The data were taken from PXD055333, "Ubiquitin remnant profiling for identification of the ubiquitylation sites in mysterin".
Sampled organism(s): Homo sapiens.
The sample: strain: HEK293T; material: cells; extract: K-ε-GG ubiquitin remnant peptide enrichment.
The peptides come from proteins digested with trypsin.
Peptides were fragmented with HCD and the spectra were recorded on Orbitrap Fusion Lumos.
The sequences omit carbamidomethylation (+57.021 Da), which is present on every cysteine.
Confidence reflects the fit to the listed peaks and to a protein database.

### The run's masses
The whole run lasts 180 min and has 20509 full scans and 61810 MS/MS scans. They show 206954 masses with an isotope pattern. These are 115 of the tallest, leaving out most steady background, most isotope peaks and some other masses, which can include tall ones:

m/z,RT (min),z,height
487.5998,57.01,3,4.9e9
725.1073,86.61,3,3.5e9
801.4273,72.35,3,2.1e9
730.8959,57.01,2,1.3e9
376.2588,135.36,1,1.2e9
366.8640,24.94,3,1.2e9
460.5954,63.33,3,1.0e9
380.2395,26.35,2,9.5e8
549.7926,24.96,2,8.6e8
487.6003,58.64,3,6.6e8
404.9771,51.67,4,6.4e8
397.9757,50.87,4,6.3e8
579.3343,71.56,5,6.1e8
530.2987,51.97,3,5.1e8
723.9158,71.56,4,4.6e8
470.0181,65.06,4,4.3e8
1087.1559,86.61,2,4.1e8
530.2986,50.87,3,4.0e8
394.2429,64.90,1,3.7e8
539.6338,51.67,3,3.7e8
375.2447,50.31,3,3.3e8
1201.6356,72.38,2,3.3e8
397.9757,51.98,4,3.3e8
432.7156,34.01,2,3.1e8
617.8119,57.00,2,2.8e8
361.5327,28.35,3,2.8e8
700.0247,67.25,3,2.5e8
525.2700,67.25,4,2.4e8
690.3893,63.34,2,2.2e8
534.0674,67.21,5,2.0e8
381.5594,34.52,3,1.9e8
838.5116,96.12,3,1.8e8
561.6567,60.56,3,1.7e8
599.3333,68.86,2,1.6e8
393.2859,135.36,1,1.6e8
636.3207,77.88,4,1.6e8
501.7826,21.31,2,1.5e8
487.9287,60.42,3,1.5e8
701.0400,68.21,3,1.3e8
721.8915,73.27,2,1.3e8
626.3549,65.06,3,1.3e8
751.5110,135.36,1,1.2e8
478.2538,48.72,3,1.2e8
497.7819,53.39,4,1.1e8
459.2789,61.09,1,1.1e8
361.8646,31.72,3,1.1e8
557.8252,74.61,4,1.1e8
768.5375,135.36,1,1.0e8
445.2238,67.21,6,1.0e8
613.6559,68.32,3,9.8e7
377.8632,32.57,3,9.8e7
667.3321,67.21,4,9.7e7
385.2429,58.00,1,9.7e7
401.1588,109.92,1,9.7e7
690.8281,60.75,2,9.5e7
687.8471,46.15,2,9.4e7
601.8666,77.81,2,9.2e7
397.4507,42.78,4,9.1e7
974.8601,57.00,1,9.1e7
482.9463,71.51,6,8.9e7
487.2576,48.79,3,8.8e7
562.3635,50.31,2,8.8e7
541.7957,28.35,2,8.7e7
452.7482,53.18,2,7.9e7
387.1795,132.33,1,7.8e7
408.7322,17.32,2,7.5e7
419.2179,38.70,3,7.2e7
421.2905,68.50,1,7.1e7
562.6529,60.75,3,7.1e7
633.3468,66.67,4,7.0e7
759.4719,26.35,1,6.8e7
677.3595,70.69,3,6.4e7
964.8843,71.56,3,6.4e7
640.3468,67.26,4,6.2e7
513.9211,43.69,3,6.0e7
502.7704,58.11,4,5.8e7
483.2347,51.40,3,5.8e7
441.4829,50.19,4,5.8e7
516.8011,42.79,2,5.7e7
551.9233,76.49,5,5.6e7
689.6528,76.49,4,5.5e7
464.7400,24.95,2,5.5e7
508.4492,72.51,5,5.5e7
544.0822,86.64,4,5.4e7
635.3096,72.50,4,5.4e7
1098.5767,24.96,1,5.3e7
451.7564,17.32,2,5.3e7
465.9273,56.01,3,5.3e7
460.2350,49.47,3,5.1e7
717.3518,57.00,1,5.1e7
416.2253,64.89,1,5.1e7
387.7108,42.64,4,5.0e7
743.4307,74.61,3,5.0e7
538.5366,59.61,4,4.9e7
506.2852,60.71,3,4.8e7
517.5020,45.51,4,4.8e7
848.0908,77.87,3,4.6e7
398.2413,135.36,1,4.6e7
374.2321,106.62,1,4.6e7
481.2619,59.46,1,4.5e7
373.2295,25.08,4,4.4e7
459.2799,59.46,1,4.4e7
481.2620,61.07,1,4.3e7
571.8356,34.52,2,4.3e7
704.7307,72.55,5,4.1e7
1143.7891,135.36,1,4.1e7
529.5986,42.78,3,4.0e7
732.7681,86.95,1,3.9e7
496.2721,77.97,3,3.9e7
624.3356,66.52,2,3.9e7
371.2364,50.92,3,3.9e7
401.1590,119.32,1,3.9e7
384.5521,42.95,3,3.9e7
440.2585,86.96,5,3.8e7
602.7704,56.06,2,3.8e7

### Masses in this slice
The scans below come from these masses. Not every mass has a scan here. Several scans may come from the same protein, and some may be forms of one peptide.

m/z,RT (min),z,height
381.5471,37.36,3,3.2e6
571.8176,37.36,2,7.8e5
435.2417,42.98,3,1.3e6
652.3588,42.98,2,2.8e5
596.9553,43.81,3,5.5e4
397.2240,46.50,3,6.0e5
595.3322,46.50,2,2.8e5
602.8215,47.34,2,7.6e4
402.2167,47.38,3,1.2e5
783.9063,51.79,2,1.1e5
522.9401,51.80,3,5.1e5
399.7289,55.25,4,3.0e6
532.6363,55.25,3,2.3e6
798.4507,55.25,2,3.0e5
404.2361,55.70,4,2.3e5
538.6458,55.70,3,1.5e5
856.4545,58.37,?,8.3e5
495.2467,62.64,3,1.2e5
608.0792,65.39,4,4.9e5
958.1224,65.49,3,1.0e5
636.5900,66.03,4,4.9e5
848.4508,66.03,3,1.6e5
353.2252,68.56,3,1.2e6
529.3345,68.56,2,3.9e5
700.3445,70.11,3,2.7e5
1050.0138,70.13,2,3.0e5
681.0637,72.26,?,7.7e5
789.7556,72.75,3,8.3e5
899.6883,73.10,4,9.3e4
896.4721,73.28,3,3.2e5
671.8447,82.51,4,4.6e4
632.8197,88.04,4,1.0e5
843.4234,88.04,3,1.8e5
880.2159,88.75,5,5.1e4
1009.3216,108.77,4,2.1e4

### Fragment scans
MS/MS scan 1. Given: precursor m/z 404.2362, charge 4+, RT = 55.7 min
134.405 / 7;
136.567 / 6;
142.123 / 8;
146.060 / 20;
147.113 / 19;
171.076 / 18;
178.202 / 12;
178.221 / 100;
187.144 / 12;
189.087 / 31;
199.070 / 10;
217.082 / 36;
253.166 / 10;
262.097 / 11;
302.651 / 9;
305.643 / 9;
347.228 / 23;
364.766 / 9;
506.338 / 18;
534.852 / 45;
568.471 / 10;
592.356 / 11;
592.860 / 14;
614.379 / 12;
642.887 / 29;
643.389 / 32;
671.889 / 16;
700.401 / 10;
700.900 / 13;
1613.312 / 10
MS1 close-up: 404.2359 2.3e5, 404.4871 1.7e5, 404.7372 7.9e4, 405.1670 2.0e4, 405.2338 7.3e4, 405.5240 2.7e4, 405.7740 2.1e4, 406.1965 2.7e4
Putative peptide: ITDTDIRPK(gg)ISLK (0.99)
Fragment ions:
y8 2+ 534.852
y10 2+ 13C 643.389
y10 2+ 642.887
y3 347.228
y1 147.113
y9 2+ 13C 592.860
y11 2+ 13C 700.900
a2 187.144
y9 2+ 592.356
y11 2+ 700.401

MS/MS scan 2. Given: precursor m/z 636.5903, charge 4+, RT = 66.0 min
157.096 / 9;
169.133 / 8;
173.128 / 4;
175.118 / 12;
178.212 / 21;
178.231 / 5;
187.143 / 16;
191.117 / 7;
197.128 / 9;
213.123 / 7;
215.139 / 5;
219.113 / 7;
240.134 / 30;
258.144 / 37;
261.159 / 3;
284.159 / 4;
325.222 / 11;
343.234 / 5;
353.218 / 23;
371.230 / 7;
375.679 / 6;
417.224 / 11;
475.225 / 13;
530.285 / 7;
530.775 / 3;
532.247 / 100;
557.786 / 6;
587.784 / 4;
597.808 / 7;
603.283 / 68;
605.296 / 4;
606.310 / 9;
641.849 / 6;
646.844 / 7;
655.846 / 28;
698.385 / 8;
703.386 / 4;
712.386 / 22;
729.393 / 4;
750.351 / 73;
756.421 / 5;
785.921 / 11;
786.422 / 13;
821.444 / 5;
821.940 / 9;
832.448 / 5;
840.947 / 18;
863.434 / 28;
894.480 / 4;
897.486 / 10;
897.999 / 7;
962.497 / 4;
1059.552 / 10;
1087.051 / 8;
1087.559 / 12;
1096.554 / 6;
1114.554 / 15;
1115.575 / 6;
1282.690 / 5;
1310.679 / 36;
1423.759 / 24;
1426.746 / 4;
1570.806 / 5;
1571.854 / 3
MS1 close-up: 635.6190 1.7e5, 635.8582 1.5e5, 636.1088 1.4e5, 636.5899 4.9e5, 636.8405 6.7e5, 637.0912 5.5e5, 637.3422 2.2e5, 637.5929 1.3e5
Putative peptide: GVTIPYRPK(gg)PSSSPVIFAGGQDR (0.99)
Fragment ions:
y5 532.247
y7 750.351
y6 603.283
b3 258.144
b3-H2O 240.134
y8 863.434
b4-H2O 353.218
b15 2+ 840.947
int. TI-CO 187.143
y4 475.225
y19 2+ 13C 1087.559
y1 175.118
int. PYR 417.224
y10 1059.552
b16 2+ 897.486
b2 157.096
int. PV 197.128
y19 2+ 1087.051
int. PV-CO 169.133
y10 2+ 530.285
int. FA 219.113
int. FA-CO 191.117
b4 371.230
y7 2+ 375.679
b15-NH3 2+ 832.448
int. TI 215.139
a4 343.234
y9 962.497
int. SPV 284.159
int. IF 261.159

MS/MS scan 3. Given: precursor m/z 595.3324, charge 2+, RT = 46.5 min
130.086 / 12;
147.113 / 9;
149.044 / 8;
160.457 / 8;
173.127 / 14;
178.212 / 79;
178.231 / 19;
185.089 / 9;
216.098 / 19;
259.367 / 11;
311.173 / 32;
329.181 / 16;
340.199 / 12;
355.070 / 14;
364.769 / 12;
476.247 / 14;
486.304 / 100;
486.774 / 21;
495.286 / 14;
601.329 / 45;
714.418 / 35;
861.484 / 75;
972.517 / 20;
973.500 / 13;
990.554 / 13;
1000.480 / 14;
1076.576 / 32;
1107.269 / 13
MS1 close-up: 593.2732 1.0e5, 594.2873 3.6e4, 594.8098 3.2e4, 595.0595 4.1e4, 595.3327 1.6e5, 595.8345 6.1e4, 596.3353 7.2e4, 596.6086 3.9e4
Putative peptide: ISQFIDPK(gg)K (0.99)
Fragment ions:
y3 486.304
y6 861.484
y4 601.329
y5 714.418
y8 1076.576
b3-H2O 311.173
y7-NH3 972.517
int. SQ 216.098
b3 329.181
a2 173.127
b4 476.247
y1-NH3 130.086
int. PK(gg) 340.199
y1 147.113

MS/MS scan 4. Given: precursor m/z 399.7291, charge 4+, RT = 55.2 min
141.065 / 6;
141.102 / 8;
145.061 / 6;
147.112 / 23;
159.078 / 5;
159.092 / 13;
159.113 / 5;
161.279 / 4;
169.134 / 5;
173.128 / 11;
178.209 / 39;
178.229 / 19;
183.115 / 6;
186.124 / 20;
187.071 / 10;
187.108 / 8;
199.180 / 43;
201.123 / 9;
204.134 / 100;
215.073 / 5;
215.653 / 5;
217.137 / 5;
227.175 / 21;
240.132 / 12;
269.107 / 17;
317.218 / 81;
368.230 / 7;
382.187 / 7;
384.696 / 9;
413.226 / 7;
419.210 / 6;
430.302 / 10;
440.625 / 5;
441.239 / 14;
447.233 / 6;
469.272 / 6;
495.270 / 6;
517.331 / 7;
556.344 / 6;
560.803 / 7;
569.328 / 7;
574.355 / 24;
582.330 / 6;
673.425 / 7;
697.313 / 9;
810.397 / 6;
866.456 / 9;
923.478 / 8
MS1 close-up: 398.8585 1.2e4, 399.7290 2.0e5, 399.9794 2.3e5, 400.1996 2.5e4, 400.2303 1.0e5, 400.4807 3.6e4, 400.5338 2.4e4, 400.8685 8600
Putative peptide: LLMHGK(gg)EVGSIIGK (0.99)
Fragment ions:
y2 204.134
y3 317.218
a2 199.180
y6 574.355
y1 147.112
b2 227.175
y2-H2O 186.124
int. MH 269.107
int. SI-CO 173.128
y4 430.302
int. SI 201.123
b7 923.478
y2-NH3 187.108
y7 673.425
y5 517.331
y6-H2O 556.344
int. GS 145.061
b4 495.270
y4 2+ 215.653
y3 2+ 159.113

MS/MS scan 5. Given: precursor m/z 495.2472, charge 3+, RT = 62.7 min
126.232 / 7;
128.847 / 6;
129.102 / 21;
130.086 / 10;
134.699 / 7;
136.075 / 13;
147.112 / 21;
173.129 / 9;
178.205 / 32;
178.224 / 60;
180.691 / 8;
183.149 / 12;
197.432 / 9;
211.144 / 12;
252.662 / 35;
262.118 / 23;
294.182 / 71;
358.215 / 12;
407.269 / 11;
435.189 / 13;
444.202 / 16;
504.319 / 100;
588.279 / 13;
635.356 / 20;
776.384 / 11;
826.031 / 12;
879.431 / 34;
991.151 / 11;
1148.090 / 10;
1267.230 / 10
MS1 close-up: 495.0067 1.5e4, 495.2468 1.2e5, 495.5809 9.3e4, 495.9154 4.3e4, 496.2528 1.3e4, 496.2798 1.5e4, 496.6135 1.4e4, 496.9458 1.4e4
Putative peptide: FNTK(gg)DEMPIFK (0.99)
Fragment ions:
y4 504.319
y2 294.182
y4 2+ 252.662
y7 879.431
b2 262.118
y1-H2O 129.102
y1 147.112
y5 635.356
b4-NH3 588.279
int. PI 211.144
int. PIF 358.215
int. PI-CO 183.149
y3 407.269
y1-NH3 130.086

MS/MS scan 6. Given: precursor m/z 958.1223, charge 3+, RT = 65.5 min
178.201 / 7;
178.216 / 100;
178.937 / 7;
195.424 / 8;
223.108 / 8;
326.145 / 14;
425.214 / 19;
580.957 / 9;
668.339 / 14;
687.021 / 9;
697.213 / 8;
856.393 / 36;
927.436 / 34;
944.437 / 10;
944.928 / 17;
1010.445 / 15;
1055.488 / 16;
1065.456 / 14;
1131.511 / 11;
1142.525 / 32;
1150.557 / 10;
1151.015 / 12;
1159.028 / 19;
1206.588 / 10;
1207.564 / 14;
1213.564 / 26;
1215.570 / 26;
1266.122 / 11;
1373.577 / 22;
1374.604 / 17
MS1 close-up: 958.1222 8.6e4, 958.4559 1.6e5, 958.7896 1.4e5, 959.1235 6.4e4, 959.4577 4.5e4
Putative peptide: AGQSVIGLQMGTNK(gg)CASQAGMTAYGTR (0.90)
Fragment ions:
y8 856.393
y9 927.436
y11 1142.525
y22 2+ 1215.570
y12 1213.564
y13 1373.577
y21 2+ 1159.028
b5-H2O 425.214
y10 1055.488
y19-NH3 2+ 1065.456
b4-H2O 326.145
y6 668.339
y17 2+ 944.437

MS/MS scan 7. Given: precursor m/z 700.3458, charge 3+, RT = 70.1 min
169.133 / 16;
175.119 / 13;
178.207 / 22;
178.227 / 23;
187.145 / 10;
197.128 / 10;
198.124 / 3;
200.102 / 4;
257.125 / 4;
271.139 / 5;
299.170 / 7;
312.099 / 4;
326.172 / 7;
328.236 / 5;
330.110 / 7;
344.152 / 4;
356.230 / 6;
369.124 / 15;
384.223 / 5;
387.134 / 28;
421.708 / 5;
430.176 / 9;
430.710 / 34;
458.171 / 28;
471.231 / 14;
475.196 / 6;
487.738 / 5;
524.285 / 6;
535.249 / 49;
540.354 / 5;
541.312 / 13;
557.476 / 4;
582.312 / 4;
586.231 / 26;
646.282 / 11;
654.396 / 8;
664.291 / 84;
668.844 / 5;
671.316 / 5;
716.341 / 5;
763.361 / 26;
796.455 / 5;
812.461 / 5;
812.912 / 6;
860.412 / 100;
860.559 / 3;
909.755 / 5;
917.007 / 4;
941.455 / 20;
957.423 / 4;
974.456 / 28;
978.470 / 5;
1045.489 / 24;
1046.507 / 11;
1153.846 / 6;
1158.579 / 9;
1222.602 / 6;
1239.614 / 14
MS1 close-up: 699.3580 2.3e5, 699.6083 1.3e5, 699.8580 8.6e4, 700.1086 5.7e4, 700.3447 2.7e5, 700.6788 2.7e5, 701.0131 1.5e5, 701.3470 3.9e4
Putative peptide: (pyro)-QMSGAQIK(gg)IANPVEGSTDR (0.99)
Fragment ions:
y8 860.412
y6 664.291
y5 535.249
y8 2+ 430.710
b4 387.134
y9 974.456
b5 458.171
b6 586.231
y7 763.361
y10 1045.489
b8 941.455
int. PV-CO 169.133
b4-H2O 369.124
b11 1239.614
b8 2+ 471.231
int. K(gg)IAN 541.312
y1 175.119
y6-H2O 646.282
int. PV 197.128
y11 1158.579
a5 430.176
b3 330.110
int. PVE 326.172
int. IAN 299.170
y14-NH3 2+ 812.912
int. IK(gg) 356.230
b11-NH3 1222.602
b12 2+ 668.844
y8-H2O 2+ 421.708
int. IK(gg)-CO 328.236
int. IK(gg)IA 540.354
y9-NH3 957.423
int. AQ 200.102
b3-H2O 312.099
int. GAQ 257.125

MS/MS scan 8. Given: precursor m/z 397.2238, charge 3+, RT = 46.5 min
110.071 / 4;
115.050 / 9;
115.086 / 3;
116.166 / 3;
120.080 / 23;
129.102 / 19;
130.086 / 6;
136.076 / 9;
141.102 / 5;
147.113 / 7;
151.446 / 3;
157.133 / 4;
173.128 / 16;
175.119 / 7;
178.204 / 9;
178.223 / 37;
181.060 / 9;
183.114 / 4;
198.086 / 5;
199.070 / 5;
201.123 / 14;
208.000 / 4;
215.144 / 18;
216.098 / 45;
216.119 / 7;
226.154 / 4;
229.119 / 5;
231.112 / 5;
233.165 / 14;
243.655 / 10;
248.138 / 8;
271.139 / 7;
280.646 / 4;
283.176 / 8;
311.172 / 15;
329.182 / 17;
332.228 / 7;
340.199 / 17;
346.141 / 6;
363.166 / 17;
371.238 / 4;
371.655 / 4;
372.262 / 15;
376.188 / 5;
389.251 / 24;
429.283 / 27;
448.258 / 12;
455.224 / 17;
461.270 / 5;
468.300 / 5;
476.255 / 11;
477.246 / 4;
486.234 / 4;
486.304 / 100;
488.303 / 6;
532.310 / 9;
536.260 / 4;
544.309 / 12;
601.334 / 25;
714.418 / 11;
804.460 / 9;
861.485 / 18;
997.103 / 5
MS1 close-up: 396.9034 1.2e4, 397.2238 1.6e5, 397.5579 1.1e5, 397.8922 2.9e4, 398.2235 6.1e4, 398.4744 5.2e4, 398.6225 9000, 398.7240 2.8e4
The same neutral mass as scan 3, at another charge and at about the same time. Recurring here: scan 3's b3, b4, y1, y3, y4, y5 and y6.
Putative peptide: ISQFIDPK(gg)K (0.99)
Fragment ions:
y3 486.304
int. SQ 216.098
y4 601.334
y2 389.251
F immonium 120.080
y1-H2O 129.102
y6 861.485
int. PK(gg) 340.199
b3 329.182
int. DPK(gg) 455.224
int. SQF 363.166
a2 173.128
b3-H2O 311.172
b2 201.123
a4 448.258
y5 714.418
b4 476.255
y3 2+ 243.655
y1 147.113
y1-NH3 130.086
int. FID 376.188
int. ID 229.119
int. SQ-H2O 198.086
y2-H2O 371.238
b2-H2O 183.114

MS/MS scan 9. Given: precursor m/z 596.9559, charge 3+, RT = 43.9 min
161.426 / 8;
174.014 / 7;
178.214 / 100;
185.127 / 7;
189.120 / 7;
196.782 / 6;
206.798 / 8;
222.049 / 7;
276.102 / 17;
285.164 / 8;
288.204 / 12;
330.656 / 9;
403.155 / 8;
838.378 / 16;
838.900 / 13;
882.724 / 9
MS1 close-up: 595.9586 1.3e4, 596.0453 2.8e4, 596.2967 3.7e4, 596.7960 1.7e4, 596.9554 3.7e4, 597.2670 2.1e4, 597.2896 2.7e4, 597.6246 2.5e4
Putative peptide: IASK(gg)YDHQAEEDLR (0.60)
Fragment ions:
y13 2+ 838.378
y2 288.204
b2 185.127

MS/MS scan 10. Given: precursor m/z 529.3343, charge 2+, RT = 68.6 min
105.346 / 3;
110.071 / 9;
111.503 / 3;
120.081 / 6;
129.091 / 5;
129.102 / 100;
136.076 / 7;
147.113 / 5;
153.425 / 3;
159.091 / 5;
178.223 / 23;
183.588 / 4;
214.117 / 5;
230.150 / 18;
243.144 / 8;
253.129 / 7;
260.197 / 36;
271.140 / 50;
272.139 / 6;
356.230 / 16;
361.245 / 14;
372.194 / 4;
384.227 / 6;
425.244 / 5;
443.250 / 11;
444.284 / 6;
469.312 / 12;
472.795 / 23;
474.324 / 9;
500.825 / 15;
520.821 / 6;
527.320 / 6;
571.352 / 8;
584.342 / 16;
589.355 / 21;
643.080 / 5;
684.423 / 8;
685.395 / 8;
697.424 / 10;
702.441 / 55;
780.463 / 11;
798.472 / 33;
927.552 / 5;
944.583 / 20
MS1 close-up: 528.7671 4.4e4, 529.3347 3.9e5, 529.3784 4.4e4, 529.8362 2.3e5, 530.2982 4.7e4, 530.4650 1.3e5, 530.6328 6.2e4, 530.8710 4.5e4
Putative peptide: LK(gg)LDLTKL (0.99)
Fragment ions:
y6 702.441
y2 260.197
b6 798.472
y7 2+ 472.795
y5 589.355
y7 944.583
int. TK 230.150
b2 356.230
b4 584.342
y3 361.245
b3 469.312
b6-H2O 780.463
int. LDLT 443.250
b5 697.424
y4 474.324
y5-H2O 571.352
y6-H2O 684.423
prec-NH3 2+ 520.821
y7-NH3 927.552

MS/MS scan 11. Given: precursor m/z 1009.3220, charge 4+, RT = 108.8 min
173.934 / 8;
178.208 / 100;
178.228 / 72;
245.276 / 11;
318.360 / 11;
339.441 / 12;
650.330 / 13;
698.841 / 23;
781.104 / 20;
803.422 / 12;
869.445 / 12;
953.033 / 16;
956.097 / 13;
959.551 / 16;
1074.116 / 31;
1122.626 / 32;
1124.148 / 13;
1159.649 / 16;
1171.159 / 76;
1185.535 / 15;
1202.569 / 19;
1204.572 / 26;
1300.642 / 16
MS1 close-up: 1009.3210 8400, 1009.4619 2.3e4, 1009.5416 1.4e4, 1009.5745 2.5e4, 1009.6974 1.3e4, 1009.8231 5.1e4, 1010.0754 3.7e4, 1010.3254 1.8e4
Putative peptide: VK(gg)QGFALSTLPPVQLPPPPPSPEILMQQFLGRPLVK (0.60)
Fragment ions:
y21 2+ 1171.159
y20 2+ 1122.626
y19 2+ 1074.116
y21 3+ 781.104
b10 1159.649

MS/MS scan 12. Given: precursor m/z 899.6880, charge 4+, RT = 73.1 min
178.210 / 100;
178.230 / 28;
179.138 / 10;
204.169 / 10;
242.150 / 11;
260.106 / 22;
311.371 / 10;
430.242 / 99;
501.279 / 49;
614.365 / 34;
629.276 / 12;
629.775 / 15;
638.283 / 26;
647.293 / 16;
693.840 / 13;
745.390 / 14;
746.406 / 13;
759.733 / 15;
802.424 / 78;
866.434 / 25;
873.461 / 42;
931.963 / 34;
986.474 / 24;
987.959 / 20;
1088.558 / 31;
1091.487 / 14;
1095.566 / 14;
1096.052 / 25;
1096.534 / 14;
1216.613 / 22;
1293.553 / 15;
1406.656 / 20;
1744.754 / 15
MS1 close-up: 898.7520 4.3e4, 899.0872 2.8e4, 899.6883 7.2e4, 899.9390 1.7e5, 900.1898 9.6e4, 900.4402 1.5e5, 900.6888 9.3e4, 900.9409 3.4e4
Putative peptide: MQTDKPFDQTTISLQMGTNK(gg)GASQAGMLAPGTR (0.90)
Fragment ions:
y4 430.242
y8 802.424
y5 501.279
y9 873.461
y6 614.365
y11 1088.558
b11-H2O 2+ 638.283
y19-H2O 2+ 986.474
y13 1216.613
b2 260.106
b12 1406.656
b11 2+ 647.293
b9 1091.487
int. LQ 242.150

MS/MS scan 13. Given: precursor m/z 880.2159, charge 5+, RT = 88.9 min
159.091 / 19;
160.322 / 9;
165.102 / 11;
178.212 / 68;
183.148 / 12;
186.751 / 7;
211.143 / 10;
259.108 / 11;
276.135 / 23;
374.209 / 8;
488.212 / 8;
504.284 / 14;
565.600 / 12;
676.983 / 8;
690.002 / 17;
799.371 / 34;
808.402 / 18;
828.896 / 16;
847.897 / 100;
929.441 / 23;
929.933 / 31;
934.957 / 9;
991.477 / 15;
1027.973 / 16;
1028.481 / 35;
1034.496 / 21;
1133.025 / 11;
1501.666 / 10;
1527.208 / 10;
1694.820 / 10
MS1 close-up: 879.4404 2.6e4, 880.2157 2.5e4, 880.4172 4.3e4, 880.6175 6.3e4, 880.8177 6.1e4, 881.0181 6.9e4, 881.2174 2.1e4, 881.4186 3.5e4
Putative peptide: FQPLTLEQHK(gg)GFMMEPDWPLYPPPSHACEDSLPPYK (0.60)
Fragment ions:
y15 2+ 847.897
y14 2+ 799.371
b2 276.135
y18 2+ 1034.496
W immonium 159.091
y18 3+ 690.002
y4 504.284
y15 3+ 565.600
int. PL-CO 183.148
b2-NH3 259.108
int. PL 211.143
int. PLY 374.209

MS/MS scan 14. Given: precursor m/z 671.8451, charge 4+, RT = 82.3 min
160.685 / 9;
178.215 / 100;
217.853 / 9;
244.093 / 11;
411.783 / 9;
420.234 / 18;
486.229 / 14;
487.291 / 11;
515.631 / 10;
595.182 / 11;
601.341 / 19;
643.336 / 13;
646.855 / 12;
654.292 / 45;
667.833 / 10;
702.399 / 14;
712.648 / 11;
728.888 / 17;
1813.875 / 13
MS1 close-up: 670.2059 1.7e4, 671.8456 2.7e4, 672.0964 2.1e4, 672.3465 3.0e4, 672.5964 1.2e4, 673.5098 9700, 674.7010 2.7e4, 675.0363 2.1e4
Putative peptide: RDFGLLHLEQTEK(gg)ECLNQLAR (0.60)
Fragment ions:
y5 601.341
b7 2+ 420.234
b6 702.399
y4 487.291

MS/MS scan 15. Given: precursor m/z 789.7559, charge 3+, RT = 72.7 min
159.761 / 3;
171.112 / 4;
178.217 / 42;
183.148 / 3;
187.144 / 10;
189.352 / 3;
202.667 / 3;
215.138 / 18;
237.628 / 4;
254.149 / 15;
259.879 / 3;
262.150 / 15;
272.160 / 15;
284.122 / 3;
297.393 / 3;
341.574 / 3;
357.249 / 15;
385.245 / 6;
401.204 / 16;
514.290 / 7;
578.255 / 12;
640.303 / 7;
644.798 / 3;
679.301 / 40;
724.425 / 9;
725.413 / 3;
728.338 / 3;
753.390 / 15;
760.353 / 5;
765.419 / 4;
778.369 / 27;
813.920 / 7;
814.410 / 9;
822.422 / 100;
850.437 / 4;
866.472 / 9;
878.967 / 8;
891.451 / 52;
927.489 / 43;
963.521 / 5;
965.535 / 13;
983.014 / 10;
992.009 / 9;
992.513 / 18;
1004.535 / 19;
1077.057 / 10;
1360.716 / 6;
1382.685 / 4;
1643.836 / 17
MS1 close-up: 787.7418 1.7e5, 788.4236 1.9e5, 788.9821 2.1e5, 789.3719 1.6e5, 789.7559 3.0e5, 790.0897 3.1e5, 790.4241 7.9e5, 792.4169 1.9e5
Putative peptide: ITGIEPLPGENK(gg)ILVTSNDSR (0.99)
Fragment ions:
y14 2+ 822.422
y8 891.451
y16 2+ 927.489
y6 679.301
y7 778.369
y9 1004.535
y17 2+ 13C 992.513
b2 215.138
y14 1643.836
int. TGIE 401.204
b3 272.160
b3-H2O 254.149
int. PGENK(gg)I 753.390
y2 262.150
a4 357.249
y5 578.255
a2 187.144
y19 2+ 1077.057
y17-H2O 2+ 983.014
b7 724.425
y17 2+ 992.009
y15 2+ 878.967
b5 514.290
int. PGENK(gg) 640.303
y11 1360.716
b4 385.245
y7-H2O 760.353
int. GI 171.112
int. PGE 284.122

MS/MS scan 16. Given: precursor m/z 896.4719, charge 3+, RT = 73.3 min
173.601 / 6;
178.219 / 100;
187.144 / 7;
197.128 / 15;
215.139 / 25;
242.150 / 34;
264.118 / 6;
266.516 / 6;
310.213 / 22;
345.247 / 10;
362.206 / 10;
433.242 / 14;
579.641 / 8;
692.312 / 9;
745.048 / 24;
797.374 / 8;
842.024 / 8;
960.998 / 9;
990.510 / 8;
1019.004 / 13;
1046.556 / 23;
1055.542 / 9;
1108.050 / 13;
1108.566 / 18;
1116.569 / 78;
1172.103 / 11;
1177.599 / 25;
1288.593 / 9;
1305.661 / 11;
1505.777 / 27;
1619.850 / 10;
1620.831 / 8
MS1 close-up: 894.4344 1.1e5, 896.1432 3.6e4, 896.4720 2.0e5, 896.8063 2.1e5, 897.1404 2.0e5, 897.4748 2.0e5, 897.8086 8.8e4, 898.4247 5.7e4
Putative peptide: LTLQPVDNSTISLQMGTNK(gg)VASQK (0.90)
Fragment ions:
y20 2+ 1116.569
int. LQ 242.150
y13 1505.777
y10 1177.599
b2 215.139
y9 1046.556
b3-H2O 310.213
b2-H2O 197.128
y4 433.242
y20-NH3 2+ 1108.050
y11 1305.661
y21-NH3 2+ 1172.103
y3 362.206
y17 2+ 960.998
a2 187.144

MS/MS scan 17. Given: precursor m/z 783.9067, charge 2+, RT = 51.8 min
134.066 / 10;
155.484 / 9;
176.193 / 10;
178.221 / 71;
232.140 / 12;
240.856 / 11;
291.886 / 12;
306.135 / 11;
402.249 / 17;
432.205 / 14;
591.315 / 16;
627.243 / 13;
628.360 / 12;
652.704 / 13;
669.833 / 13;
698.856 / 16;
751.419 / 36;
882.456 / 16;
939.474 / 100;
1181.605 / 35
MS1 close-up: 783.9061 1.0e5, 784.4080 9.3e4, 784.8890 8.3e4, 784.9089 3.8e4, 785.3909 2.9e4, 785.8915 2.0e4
Putative peptide: VASQK(gg)GMSVYGLGR (0.99)
Fragment ions:
y9 939.474
y7 751.419
y10 1181.605
y4 402.249
y10 2+ 591.315
y8 882.456
y12 2+ 698.856
y2 232.140

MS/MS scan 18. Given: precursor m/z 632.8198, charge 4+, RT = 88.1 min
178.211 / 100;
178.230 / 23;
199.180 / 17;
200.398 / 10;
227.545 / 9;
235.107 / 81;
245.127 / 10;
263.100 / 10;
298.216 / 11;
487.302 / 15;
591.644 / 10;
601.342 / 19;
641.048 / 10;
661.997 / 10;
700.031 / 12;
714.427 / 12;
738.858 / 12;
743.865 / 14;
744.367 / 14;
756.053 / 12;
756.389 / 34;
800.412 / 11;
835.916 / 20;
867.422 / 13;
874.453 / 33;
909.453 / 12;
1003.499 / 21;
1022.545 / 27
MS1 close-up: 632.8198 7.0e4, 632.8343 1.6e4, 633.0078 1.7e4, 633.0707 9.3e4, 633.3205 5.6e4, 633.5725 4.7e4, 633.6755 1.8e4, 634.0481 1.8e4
Putative peptide: DFGLLHLEQTEK(gg)ECLNQLAR (0.90)
Fragment ions:
a2 235.107
y7 874.453
y8 1003.499
y5 601.342
y4 487.302
y18 3+ 756.053
y6 714.427
b2 263.100

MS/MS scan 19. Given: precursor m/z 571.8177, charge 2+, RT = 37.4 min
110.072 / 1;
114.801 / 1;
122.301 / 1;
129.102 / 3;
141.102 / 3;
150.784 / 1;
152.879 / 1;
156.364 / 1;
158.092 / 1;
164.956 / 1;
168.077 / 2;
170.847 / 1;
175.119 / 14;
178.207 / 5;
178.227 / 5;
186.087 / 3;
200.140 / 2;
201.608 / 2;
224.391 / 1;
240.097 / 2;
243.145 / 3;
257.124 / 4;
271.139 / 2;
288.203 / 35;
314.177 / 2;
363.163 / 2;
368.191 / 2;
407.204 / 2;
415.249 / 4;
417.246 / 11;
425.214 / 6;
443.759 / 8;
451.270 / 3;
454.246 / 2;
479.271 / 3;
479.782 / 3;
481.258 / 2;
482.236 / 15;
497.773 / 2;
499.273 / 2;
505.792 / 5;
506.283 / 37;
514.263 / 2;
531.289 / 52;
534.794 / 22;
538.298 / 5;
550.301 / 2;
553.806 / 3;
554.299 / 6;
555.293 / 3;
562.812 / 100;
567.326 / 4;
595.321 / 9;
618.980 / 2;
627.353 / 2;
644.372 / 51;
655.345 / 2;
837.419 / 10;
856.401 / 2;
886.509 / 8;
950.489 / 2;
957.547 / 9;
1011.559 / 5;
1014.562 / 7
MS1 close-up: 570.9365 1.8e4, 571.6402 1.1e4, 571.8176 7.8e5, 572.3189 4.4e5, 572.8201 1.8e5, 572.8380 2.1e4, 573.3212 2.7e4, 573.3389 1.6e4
Putative peptide: QGAK(gg)INEIR (0.99)
Fragment ions:
prec-H2O 2+ 562.812
y4 531.289
y5 644.372
y2 288.203
b4-NH3 482.236
y1 175.119
y3 417.246
b7-H2O 837.419
y7 957.547
b5-NH3 595.321
y6 2+ 443.759
y6 886.509
y8 1014.562
b3 257.124
b2 186.087
y5-NH3 2+ 314.177
b2-H2O 168.077
y4-NH3 514.263
b3-NH3 240.097
y8-NH3 2+ 499.273
a2 158.092

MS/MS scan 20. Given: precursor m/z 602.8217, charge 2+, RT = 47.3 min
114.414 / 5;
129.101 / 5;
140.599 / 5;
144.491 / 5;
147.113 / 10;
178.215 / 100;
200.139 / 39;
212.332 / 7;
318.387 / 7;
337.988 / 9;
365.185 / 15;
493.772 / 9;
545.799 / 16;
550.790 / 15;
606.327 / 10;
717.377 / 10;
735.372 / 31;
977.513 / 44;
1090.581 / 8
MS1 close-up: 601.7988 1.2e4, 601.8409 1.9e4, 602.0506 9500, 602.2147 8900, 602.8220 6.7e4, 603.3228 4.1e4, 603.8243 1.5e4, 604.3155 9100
Putative peptide: NLK(gg)EQLSMK (0.99)
Fragment ions:
y7 977.513
a2 200.139
y6 735.372
y8 2+ 545.799
y3 365.185
y1 147.113
y5 606.327
y8 1090.581
y1-H2O 129.101

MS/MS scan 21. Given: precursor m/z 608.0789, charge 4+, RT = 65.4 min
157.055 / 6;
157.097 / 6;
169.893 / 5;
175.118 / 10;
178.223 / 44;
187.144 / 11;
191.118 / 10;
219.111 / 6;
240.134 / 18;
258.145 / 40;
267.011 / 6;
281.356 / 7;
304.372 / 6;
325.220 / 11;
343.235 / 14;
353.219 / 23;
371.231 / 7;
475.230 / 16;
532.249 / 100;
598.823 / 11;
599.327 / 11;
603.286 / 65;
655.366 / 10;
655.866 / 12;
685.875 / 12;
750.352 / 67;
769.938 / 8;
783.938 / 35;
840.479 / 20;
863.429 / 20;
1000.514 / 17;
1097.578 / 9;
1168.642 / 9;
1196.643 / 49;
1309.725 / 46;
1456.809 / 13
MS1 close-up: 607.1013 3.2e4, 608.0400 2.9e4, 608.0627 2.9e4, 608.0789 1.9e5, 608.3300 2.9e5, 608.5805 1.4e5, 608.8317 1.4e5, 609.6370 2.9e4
Compared with scan 2, this peptide measures about 114.05 Da lighter. Shared peaks include scan 2's b3, b4, y1, y4, y5, y6, y7 and y8. Moved by the same mass, divided by the ion's charge: that scan's b15 2+ to 783.938, b16 2+ to 840.479.
Putative peptide: GVTIPYRPKPSSSPVIFAGGQDR (0.90)
Fragment ions:
y5 532.249
y7 750.352
y6 603.286
b3 258.145
b15 2+ 783.938
b4-H2O 353.219
y8 863.429
b16 2+ 840.479
b3-H2O 240.134
y4 475.230
a4 343.235
b13 2+ 685.875
y1 175.118
int. FA-CO 191.118
b4 371.231
b2 157.097
int. FA 219.111

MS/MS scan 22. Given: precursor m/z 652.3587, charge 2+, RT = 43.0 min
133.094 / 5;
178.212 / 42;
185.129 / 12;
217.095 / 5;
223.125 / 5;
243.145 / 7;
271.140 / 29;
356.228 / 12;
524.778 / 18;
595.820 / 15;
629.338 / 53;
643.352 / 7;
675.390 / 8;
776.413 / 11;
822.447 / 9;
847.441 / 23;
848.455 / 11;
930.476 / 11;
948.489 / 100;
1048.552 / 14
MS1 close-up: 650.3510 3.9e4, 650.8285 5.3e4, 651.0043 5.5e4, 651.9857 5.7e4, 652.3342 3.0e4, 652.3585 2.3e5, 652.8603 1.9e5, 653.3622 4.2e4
Putative peptide: LK(gg)TAFPQQTR (0.99)
Fragment ions:
y8 948.489
y5 629.338
y7 847.441
y9 2+ 595.820
b2 356.228
y6 776.413
y8-H2O 930.476
b5 675.390
prec-H2O 2+ 643.352

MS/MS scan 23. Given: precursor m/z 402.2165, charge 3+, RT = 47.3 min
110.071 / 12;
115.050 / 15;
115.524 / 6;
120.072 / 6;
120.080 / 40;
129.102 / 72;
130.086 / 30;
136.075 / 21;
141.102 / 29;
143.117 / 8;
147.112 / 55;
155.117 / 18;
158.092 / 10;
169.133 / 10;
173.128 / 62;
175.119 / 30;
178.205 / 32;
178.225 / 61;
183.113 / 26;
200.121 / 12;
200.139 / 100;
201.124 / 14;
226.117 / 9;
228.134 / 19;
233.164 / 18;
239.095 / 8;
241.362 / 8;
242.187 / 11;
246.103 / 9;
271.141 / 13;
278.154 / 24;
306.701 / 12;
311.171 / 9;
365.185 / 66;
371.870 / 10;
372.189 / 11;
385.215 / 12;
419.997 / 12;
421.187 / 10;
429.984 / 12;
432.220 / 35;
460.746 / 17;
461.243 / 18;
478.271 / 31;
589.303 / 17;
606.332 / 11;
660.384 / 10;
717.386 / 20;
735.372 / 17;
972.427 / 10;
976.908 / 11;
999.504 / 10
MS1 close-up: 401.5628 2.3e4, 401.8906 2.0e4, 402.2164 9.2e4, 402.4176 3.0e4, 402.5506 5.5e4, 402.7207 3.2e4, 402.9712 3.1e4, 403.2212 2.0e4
The same neutral mass as scan 20, at another charge and at about the same time. The peaks in common include scan 20's y1, y3, y5 and y6.
Putative peptide: NLK(gg)EQLSMK (0.99)
Fragment ions:
a2 200.139
y1-H2O 129.102
y3 365.185
y1 147.112
y4 478.271
y1-NH3 130.086
y2 278.154
b2 228.134
y4-NH3 461.243
y5-NH3 589.303
y6 735.372
y5 606.332

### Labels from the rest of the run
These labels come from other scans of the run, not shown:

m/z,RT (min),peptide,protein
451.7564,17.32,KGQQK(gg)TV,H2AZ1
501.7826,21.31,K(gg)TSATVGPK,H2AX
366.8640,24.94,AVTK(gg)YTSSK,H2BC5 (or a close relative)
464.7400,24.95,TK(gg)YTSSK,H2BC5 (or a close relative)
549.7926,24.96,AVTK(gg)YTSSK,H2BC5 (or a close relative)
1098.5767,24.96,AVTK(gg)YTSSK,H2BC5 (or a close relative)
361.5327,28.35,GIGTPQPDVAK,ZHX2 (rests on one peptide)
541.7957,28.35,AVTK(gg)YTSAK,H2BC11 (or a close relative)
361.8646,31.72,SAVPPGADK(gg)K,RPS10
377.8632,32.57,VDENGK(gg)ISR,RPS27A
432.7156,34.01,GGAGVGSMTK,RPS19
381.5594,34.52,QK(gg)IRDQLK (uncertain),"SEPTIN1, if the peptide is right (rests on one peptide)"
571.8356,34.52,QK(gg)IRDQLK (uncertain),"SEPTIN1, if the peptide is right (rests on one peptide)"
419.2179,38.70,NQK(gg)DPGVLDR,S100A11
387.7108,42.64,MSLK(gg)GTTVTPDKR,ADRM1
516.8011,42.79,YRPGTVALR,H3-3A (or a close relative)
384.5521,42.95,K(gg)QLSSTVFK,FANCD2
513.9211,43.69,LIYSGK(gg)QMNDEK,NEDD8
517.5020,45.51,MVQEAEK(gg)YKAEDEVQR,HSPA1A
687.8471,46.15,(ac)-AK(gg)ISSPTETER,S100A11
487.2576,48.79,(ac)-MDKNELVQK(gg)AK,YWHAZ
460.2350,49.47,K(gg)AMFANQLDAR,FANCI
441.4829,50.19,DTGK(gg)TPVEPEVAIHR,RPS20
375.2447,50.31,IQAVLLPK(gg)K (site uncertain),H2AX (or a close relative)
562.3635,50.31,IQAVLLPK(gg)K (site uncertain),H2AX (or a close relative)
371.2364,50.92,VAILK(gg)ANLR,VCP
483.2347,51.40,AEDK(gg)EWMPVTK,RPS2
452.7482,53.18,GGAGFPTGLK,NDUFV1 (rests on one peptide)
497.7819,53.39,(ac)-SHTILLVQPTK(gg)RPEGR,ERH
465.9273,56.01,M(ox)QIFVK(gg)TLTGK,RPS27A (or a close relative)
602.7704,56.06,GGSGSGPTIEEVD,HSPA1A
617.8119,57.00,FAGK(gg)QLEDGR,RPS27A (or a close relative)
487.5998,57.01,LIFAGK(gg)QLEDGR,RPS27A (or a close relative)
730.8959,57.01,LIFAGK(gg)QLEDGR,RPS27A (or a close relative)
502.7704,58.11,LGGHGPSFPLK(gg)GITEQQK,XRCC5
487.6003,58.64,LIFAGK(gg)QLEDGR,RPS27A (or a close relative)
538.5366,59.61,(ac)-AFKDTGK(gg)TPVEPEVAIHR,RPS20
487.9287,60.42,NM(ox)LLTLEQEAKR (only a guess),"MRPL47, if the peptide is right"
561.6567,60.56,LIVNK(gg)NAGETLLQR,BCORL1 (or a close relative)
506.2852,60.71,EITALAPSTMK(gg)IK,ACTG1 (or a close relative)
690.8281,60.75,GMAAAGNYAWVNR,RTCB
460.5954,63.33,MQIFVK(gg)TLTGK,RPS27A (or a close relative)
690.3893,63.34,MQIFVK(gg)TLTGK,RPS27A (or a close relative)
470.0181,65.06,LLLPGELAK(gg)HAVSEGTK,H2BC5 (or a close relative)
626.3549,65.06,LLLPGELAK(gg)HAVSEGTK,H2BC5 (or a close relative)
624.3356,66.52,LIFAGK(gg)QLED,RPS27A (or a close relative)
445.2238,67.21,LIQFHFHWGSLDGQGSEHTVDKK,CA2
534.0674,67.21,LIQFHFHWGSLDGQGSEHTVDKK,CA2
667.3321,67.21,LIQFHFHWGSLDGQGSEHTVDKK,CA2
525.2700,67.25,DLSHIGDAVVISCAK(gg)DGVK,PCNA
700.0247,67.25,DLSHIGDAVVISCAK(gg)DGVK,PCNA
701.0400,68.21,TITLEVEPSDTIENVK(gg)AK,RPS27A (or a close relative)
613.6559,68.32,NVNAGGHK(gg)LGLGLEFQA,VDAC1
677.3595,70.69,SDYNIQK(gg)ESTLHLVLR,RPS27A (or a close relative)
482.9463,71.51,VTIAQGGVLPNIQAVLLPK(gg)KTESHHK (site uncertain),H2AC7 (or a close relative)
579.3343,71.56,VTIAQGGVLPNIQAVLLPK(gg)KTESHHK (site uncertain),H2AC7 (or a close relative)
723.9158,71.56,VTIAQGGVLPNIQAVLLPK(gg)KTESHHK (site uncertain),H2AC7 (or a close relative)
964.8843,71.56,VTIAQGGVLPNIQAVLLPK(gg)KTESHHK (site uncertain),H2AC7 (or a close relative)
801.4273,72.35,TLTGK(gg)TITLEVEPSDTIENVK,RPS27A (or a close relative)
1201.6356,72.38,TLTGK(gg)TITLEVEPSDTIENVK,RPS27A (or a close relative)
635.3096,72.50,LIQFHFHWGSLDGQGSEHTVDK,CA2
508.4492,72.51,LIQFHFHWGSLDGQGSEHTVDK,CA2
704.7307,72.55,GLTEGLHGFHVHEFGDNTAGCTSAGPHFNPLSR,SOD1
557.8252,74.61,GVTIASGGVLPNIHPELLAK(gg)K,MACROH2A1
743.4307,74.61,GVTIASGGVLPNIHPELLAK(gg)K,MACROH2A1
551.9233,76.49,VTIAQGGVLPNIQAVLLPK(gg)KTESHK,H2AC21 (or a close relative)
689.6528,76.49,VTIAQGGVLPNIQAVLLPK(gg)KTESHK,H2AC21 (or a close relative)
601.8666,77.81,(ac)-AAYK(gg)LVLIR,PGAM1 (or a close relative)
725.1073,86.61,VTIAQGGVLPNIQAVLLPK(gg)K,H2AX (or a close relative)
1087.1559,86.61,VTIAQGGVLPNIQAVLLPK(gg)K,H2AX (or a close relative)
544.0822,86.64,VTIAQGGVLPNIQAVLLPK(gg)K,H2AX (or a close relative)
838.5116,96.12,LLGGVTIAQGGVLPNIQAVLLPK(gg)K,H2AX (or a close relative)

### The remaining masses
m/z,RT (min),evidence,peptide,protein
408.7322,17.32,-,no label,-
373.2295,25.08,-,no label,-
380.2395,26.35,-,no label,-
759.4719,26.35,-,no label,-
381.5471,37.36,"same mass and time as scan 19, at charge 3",QGAK(gg)INEIR,PCBP2
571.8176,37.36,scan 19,QGAK(gg)INEIR,PCBP2
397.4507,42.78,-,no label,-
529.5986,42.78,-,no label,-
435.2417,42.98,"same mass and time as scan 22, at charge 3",LK(gg)TAFPQQTR,DZIP3
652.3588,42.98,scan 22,LK(gg)TAFPQQTR,DZIP3
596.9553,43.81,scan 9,IASK(gg)YDHQAEEDLR (uncertain),"CNN3, if the peptide is right"
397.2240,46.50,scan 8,ISQFIDPK(gg)K,DZIP3
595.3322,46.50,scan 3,ISQFIDPK(gg)K,DZIP3
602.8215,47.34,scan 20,NLK(gg)EQLSMK,DZIP3
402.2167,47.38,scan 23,NLK(gg)EQLSMK,DZIP3
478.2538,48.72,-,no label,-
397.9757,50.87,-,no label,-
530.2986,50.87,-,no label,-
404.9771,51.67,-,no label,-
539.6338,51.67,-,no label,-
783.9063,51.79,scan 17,VASQK(gg)GMSVYGLGR,CNN3
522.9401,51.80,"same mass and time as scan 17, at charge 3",VASQK(gg)GMSVYGLGR,CNN3
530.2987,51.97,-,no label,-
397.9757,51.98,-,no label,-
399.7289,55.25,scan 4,LLMHGK(gg)EVGSIIGK,PCBP2 (or a close relative)
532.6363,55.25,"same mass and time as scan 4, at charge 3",LLMHGK(gg)EVGSIIGK,PCBP2 (or a close relative)
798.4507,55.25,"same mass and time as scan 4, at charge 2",LLMHGK(gg)EVGSIIGK,PCBP2 (or a close relative)
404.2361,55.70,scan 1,ITDTDIRPK(gg)ISLK,DZIP3
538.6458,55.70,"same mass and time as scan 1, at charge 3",ITDTDIRPK(gg)ISLK,DZIP3
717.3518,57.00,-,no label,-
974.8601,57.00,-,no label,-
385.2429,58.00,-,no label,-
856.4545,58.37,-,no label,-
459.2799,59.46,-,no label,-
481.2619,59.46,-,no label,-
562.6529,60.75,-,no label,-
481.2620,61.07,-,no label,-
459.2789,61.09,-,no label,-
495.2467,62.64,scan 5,FNTK(gg)DEMPIFK,DZIP3
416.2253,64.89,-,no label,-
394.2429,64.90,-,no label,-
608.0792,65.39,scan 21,GVTIPYRPKPSSSPVIFAGGQDR,PCBP2
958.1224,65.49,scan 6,AGQSVIGLQMGTNK(gg)CASQAGMTAYGTR,CNN3
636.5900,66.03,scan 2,GVTIPYRPK(gg)PSSSPVIFAGGQDR,PCBP2
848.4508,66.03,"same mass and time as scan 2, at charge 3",GVTIPYRPK(gg)PSSSPVIFAGGQDR,PCBP2
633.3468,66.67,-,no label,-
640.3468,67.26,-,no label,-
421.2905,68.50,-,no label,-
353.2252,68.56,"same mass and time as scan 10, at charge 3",LK(gg)LDLTKL,TMEM59L
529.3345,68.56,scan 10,LK(gg)LDLTKL,TMEM59L
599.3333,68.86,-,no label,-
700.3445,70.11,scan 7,(pyro)-QMSGAQIK(gg)IANPVEGSTDR,PCBP2
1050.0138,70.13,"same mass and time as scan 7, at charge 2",(pyro)-QMSGAQIK(gg)IANPVEGSTDR,PCBP2
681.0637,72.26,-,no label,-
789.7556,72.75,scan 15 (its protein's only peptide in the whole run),ITGIEPLPGENK(gg)ILVTSNDSR,WDR44 (rests on one peptide)
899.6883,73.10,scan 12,MQTDKPFDQTTISLQMGTNK(gg)GASQAGMLAPGTR,CNN3
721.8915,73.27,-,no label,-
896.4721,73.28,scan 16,LTLQPVDNSTISLQMGTNK(gg)VASQK,CNN3
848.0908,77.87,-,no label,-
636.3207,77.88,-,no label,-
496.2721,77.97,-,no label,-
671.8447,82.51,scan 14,RDFGLLHLEQTEK(gg)ECLNQLAR (uncertain),"DZIP3, if the peptide is right"
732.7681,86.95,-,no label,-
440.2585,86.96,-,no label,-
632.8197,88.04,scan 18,DFGLLHLEQTEK(gg)ECLNQLAR,DZIP3
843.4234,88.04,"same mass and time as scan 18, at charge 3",DFGLLHLEQTEK(gg)ECLNQLAR,DZIP3
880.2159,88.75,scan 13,FQPLTLEQHK(gg)GFMMEPDWPLYPPPSHACEDSLPPYK (uncertain),"TMEM59L, if the peptide is right"
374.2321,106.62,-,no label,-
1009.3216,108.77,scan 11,VK(gg)QGFALSTLPPVQLPPPPPSPEILMQQFLGRPLVK (uncertain),"DZIP3, if the peptide is right"
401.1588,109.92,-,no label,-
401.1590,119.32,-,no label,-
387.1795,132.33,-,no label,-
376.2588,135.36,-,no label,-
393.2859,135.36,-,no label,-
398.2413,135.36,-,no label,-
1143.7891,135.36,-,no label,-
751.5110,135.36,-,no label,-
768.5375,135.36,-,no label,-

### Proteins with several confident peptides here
- Scans 1, 3, 5, 8, 18, 20, 22 and 23: 6 peptides of E3 ubiquitin-protein ligase DZIP3 (DZIP3, Q86Y13). These scans cover residues 364-387, 822-830, 872-891, 1041-1050 and 1080-1088 of its 1208 residues. Scans 11 and 14 may belong here too.
- Scans 2, 4, 7, 19 and 21: 4 peptides of Poly(rC)-binding protein 2 (PCBP2, Q15366). These scans cover residues 18-31, 177-199 and 306-333 of its 365 residues. 1 of the peptides could also come from a close relative.
- Scans 6, 12, 16 and 17: 4 peptides of Calponin-3 (CNN3, Q15417). These scans cover residues 159-185, 193-225 and 233-265 of its 329 residues. Scan 9 may belong here too.